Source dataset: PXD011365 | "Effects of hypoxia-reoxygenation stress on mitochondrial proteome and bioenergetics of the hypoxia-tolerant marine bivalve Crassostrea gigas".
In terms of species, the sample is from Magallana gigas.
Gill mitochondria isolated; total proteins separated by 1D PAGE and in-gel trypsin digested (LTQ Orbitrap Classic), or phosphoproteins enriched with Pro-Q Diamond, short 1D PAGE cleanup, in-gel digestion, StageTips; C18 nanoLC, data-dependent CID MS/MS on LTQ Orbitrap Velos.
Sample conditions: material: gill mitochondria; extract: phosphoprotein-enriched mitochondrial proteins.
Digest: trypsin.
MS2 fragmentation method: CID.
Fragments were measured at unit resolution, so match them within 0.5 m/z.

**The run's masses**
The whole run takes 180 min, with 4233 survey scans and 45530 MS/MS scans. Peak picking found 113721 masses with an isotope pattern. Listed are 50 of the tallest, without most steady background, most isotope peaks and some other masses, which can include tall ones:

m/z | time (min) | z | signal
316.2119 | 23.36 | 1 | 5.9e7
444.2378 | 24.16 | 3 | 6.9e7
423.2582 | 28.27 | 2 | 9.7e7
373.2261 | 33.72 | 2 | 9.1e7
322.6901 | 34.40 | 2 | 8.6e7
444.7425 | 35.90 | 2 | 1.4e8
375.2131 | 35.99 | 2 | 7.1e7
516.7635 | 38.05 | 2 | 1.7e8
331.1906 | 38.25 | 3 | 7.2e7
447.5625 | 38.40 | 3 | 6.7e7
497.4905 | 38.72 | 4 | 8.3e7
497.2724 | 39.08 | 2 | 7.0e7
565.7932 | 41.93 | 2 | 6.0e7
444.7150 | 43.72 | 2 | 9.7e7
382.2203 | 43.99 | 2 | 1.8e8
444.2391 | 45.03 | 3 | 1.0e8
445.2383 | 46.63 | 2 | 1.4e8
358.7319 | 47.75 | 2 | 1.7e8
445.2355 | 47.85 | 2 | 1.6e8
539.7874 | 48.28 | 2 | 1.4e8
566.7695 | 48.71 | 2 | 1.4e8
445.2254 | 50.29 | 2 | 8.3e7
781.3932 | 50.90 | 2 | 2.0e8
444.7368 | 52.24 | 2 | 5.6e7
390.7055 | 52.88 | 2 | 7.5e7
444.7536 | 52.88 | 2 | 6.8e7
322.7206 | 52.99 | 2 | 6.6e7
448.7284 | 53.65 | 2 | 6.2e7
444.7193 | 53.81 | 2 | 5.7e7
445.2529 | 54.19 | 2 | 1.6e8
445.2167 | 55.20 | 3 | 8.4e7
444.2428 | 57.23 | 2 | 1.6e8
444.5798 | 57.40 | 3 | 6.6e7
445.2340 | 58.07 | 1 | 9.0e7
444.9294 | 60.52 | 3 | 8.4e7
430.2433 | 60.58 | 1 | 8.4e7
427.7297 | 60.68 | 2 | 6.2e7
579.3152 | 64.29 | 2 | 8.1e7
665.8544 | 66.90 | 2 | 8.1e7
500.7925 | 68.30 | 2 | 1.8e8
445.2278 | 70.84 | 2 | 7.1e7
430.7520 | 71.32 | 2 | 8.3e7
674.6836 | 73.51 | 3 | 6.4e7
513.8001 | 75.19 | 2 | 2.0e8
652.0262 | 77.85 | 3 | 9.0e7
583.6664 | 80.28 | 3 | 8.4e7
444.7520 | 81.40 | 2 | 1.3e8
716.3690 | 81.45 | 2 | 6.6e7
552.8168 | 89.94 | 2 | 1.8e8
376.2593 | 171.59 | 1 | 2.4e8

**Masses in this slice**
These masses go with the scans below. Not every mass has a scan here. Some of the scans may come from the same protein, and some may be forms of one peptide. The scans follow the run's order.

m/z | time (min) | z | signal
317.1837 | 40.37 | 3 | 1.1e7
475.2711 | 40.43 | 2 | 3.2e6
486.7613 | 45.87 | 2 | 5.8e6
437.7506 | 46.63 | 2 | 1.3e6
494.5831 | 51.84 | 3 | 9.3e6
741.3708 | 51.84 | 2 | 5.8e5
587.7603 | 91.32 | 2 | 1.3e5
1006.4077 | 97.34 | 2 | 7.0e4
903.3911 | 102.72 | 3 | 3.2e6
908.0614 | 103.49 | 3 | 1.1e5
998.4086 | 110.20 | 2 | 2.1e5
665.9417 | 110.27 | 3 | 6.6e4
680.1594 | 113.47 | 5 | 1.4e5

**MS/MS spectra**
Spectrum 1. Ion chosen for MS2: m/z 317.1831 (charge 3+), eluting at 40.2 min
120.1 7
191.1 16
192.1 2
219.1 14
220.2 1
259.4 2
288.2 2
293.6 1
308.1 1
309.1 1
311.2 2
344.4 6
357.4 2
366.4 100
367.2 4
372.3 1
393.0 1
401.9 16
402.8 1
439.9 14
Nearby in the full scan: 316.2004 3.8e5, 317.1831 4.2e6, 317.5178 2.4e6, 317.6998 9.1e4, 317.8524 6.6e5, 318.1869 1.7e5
Best match: AFVDKLEK [firm, 98%]
Fragment assignments:
mz,ion
366.4,y6²⁺
439.9,y7²⁺
219.1,b2
357.4,y6-H2O²⁺
191.1,a2
120.1,imm(F)

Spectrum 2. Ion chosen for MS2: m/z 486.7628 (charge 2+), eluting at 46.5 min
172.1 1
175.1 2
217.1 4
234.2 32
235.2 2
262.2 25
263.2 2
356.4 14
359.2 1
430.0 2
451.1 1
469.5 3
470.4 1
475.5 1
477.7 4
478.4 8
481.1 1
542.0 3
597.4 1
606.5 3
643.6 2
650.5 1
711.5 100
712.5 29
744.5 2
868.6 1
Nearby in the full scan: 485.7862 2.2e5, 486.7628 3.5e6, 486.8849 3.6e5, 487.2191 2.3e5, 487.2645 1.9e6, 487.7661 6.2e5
Best match: NFPAEVAPK [good, 85%]
Fragment assignments:
mz,ion
711.5,y7
356.4,y7²⁺
262.2,b2
234.2,a2
477.7,p-H2O²⁺

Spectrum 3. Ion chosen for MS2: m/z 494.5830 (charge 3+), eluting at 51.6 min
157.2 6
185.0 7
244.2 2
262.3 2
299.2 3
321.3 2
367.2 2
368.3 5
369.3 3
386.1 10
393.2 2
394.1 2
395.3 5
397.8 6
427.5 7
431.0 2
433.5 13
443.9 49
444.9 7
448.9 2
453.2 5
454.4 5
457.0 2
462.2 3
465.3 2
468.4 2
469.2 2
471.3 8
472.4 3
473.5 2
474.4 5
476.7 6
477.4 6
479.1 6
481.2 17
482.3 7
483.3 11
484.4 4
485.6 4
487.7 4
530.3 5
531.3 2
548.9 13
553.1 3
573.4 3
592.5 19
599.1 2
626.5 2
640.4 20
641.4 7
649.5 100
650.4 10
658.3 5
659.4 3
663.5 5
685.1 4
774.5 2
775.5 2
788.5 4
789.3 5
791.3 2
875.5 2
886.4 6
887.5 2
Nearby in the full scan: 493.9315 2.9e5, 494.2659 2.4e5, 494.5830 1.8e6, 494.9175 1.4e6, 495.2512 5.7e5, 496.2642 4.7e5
Best match: AINSLPPMQHMSR [firm, 99%]
Fragment assignments:
mz,ion
530.3,y4
658.3,y5
789.3,y6
886.4,y7
443.9,y7²⁺
548.9,y9²⁺
592.5,y10²⁺
649.5,y11²⁺
433.5,y11³⁺
185.0,b2
299.2,b3
386.1,b4
483.3,y8-H2O²⁺
368.3,b4-H2O
481.2,b5-H2O
471.3,a5 or y12³⁺
640.4,y11-H2O²⁺ or y5-H2O
531.3,y4 M+1
659.4,y5 M+1
887.5,y7 M+1

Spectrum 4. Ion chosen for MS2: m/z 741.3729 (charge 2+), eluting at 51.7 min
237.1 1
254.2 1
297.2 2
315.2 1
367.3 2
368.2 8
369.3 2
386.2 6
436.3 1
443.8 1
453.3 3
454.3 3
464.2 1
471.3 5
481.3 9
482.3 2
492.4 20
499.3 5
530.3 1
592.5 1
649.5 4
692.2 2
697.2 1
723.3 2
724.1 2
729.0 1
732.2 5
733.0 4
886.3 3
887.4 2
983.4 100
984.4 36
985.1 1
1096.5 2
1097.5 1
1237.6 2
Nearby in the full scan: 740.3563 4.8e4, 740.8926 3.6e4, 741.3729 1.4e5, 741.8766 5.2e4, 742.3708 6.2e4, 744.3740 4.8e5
Same neutral mass as scan 3, in a different charge state and at about the same time. Recurring here: scan 3's b4, y7 and y11²⁺.
Best match: AINSLPPMQHMSR [firm, 99%]
Fragment assignments:
mz,ion
886.3,y7
983.4,y8
492.4,y8²⁺
649.5,y11²⁺
386.2,b4
499.3,b5
368.2,b4-H2O
481.3,b5-H2O
471.3,a5
732.2,p-H2O²⁺
887.4,y7 M+1
984.4,y8 M+1

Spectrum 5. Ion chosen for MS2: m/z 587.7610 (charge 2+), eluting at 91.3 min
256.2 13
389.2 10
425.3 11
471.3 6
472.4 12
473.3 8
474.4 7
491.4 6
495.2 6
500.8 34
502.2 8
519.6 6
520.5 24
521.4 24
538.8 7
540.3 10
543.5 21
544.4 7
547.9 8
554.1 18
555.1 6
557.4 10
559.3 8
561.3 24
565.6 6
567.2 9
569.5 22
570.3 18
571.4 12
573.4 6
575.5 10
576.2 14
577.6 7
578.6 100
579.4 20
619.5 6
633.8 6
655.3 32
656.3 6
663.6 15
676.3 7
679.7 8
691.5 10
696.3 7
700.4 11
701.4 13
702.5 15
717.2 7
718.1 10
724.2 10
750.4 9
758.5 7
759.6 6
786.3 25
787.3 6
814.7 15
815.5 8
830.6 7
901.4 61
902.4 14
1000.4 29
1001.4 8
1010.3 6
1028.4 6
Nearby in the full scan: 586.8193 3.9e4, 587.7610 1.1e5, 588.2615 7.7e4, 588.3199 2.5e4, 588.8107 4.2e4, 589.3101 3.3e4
Best match: SSVN(+0.98)MTEFMK [firm, 99%]
Fragment assignments:
mz,ion
425.3,y3
554.1,y4
655.3,y5
786.3,y6
901.4,y7
1000.4,y8
500.8,y8²⁺
389.2,b4
750.4,b7
1028.4,b9
256.2,b3-H2O
502.2,b5-H2O
578.6,p-H2O²⁺
555.1,y4 M+1
656.3,y5 M+1
787.3,y6 M+1
902.4,y7 M+1
1001.4,y8 M+1

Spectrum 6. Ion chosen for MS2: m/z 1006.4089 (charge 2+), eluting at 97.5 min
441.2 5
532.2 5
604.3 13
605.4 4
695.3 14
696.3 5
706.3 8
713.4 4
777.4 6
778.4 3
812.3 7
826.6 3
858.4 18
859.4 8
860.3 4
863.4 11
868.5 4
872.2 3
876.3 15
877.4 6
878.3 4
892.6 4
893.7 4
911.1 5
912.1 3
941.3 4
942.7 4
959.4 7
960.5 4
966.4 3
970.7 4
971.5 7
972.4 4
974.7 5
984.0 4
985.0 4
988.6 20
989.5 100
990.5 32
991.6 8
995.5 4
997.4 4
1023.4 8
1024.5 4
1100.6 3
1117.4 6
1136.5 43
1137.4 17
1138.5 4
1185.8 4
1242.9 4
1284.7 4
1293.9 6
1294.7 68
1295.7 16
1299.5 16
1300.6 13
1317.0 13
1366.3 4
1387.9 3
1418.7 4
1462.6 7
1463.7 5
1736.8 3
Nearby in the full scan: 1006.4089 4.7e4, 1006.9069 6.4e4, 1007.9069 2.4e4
Best match: EM(+15.99)LC(+57.02)YYFPDASNNDEK [firm, 99%]
Fragment assignments:
mz,ion
706.3,y6
777.4,y7
989.5,y9
1136.5,y10
1299.5,y11
1462.6,y12
868.5,y14²⁺
713.4,b5
876.3,b6
1023.4,b7
1736.8,b14
971.5,y9-H2O
532.2,b4-H2O
695.3,b5-H2O
858.4,b6-H2O
995.5,a7
997.4,p-H2O²⁺
696.3,b5-H2O M+1
778.4,y7 M+1
859.4,b6-H2O M+1
877.4,b6 M+1
990.5,y9 M+1
1024.5,b7 M+1
1137.4,y10 M+1
1300.6,y11 M+1
1463.7,y12 M+1

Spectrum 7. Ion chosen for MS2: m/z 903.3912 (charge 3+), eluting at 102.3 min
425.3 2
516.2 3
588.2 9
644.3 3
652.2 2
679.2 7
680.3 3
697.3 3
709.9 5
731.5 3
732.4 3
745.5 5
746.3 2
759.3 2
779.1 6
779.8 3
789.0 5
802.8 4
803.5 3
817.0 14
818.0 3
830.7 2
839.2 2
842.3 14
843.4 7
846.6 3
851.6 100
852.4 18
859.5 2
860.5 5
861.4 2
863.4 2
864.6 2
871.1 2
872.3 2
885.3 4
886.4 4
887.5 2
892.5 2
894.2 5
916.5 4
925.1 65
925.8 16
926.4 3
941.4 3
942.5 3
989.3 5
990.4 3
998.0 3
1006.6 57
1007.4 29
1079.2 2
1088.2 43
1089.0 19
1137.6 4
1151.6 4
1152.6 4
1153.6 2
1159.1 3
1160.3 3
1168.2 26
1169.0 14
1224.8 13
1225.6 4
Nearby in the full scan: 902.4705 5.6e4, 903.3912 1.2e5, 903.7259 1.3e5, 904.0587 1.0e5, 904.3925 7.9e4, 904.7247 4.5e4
Best match: EMLC(+57.02)YYFPDASNNDEKSPVSEGR [firm, 99%]
Fragment assignments:
mz,ion
644.3,y6
731.5,y7
859.5,y8
709.9,y13²⁺
745.5,y14²⁺
851.6,y16²⁺
925.1,y17²⁺
1006.6,y18²⁺
1088.2,y19²⁺
1168.2,y20²⁺
1224.8,y21²⁺
817.0,y21³⁺
697.3,b5
925.8,b15²⁺
516.2,b4-H2O
679.2,b5-H2O
680.3,b5-H2O M+1

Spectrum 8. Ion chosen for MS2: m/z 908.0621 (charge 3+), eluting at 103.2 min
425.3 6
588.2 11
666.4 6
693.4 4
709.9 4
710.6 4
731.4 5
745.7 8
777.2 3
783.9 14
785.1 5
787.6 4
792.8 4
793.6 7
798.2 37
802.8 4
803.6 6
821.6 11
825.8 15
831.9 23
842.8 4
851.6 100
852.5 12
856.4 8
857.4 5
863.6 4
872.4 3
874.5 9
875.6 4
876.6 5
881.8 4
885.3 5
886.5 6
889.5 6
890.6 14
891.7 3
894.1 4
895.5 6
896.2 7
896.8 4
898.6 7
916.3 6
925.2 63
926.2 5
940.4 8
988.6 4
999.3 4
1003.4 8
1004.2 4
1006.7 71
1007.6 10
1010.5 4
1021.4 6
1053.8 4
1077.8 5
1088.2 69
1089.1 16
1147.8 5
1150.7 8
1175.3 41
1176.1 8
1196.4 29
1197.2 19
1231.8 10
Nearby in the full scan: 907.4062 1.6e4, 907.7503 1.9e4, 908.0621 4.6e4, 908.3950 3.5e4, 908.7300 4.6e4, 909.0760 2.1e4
Relative to scan 7, this peptide measures about 14.01 Da heavier. Recurring here: scan 7's y7, y13²⁺, y14²⁺, y16²⁺, y17²⁺, y18²⁺ and y19²⁺. Moved by the same mass, divided by the ion's charge: scan 7's y20²⁺ to 1175.3, y21²⁺ to 1231.8, y21³⁺ to 821.6.
Best match: EMLC(+71.04)YYFPDASNNDEKSPVSEGR [fair, 75%]
Fragment assignments:
mz,ion
731.4,y7
988.6,y9
666.4,y12²⁺
709.9,y13²⁺
745.7,y14²⁺
851.6,y16²⁺
925.2,y17²⁺
1006.7,y18²⁺
1088.2,y19²⁺
1175.3,y20²⁺
783.9,y20³⁺
1231.8,y21²⁺
821.6,y21³⁺
874.5,b6
1021.4,b7
856.4,b6-H2O
1003.4,b7-H2O
857.4,b6-H2O M+1
875.6,b6 M+1
1004.2,b7-H2O M+1

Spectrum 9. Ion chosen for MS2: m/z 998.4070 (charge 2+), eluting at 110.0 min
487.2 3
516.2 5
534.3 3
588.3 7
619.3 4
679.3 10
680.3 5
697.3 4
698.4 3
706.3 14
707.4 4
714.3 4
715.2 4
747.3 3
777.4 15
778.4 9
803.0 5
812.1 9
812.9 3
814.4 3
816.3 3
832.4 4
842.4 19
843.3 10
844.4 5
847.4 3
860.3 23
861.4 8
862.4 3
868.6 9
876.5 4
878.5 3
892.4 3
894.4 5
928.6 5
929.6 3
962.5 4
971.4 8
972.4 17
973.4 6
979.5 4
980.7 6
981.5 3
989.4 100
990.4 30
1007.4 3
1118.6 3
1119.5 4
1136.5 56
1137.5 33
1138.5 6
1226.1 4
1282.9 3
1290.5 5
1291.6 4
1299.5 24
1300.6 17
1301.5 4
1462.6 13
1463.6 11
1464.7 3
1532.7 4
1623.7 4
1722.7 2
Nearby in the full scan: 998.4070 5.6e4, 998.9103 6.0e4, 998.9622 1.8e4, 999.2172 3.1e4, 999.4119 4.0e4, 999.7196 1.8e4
Compared with scan 6, the neutral mass is about 16.00 Da lighter. The peaks in common include scan 6's y6, y7, y10, y11, y12 and y14²⁺. Shifted by that mass: scan 6's b5 to 697.3, b6 to 860.3, b7 to 1007.4.
Best match: EMLC(+57.02)YYFPDASNNDEK [firm, 99%]
Fragment assignments:
mz,ion
619.3,y5
706.3,y6
777.4,y7
892.4,y8
1136.5,y10
1299.5,y11
1462.6,y12
812.1,y13²⁺
868.6,y14²⁺
534.3,b4
697.3,b5
860.3,b6
1007.4,b7
1290.5,b10
487.2,y4-H2O
971.4,y9-H2O
972.4,y9-NH3
1118.6,y10-H2O
1119.5,y10-NH3
516.2,b4-H2O
679.3,b5-H2O
842.4,b6-H2O
832.4,a6
979.5,a7
707.4,y6 M+1
778.4,y7 M+1
843.3,b6-H2O M+1
861.4,b6 M+1
973.4,y9-NH3 M+1
1137.5,y10 M+1
1291.6,b10 M+1
1300.6,y11 M+1
1463.6,y12 M+1

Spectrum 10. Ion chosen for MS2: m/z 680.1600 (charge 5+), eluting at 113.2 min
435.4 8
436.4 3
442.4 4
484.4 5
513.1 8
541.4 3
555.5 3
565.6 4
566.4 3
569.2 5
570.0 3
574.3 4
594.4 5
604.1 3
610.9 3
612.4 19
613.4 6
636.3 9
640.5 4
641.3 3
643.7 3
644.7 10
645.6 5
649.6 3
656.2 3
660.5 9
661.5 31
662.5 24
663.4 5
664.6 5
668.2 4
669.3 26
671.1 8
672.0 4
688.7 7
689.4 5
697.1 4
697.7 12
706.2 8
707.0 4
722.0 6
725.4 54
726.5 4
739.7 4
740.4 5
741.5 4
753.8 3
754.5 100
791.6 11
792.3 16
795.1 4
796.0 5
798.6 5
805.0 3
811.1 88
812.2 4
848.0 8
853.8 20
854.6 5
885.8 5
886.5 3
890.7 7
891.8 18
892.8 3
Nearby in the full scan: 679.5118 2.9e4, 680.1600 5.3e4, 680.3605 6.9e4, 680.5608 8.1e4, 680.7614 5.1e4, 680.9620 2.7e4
Best match: AKELAVLNQGLSGALTNKPDTKPTVDFDYYK [good, 95%]
Fragment assignments:
mz,ion
644.7,y16³⁺
754.5,y20³⁺
811.1,y22³⁺
853.8,y23³⁺
891.8,y24³⁺
442.4,b4
612.4,b6
725.4,b7
636.3,b19³⁺
513.1,b10²⁺ or b5
613.4,b6 M+1
726.5,b7 M+1

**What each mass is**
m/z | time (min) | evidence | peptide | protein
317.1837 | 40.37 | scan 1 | AFVDKLEK | ATP synthase subunit d, mitochondrial (A0A8W8MI88)
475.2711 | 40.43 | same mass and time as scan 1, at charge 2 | AFVDKLEK | ATP synthase subunit d, mitochondrial (A0A8W8MI88)
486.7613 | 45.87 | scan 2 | NFPAEVAPK | ATP synthase subunit d, mitochondrial (A0A8W8MI88)
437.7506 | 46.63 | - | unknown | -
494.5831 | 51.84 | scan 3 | AINSLPPMQHMSR | ATP synthase subunit d, mitochondrial (A0A8W8MI88)
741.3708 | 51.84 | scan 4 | AINSLPPMQHMSR | ATP synthase subunit d, mitochondrial (A0A8W8MI88)
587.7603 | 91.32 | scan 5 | SSVN(+0.98)MTEFMK | ATP synthase subunit d, mitochondrial (A0A8W8MI88)
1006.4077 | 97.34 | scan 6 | EM(+15.99)LC(+57.02)YYFPDASNNDEK | ATP synthase subunit d, mitochondrial (A0A8W8MI88)
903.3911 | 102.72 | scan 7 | EMLC(+57.02)YYFPDASNNDEKSPVSEGR | ATP synthase subunit d, mitochondrial (A0A8W8MI88)
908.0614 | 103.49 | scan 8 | EMLC(+71.04)YYFPDASNNDEKSPVSEGR (uncertain) | ATP synthase subunit d, mitochondrial (A0A8W8MI88), if the peptide is right
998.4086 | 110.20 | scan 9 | EMLC(+57.02)YYFPDASNNDEK | ATP synthase subunit d, mitochondrial (A0A8W8MI88)
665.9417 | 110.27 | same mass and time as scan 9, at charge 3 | EMLC(+57.02)YYFPDASNNDEK | ATP synthase subunit d, mitochondrial (A0A8W8MI88)
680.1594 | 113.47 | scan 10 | AKELAVLNQGLSGALTNKPDTKPTVDFDYYK | ATP synthase subunit d, mitochondrial (A0A8W8MI88)

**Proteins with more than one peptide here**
- Scans 1, 2, 3, 4, 5, 6, 7, 9 and 10: 7 peptides of ATP synthase subunit d, mitochondrial (A0A8W8MI88, Magallana gigas). These scans cover residues 15-64, 71-78 and 145-180 of its 245 residues. Scan 8 may belong here too.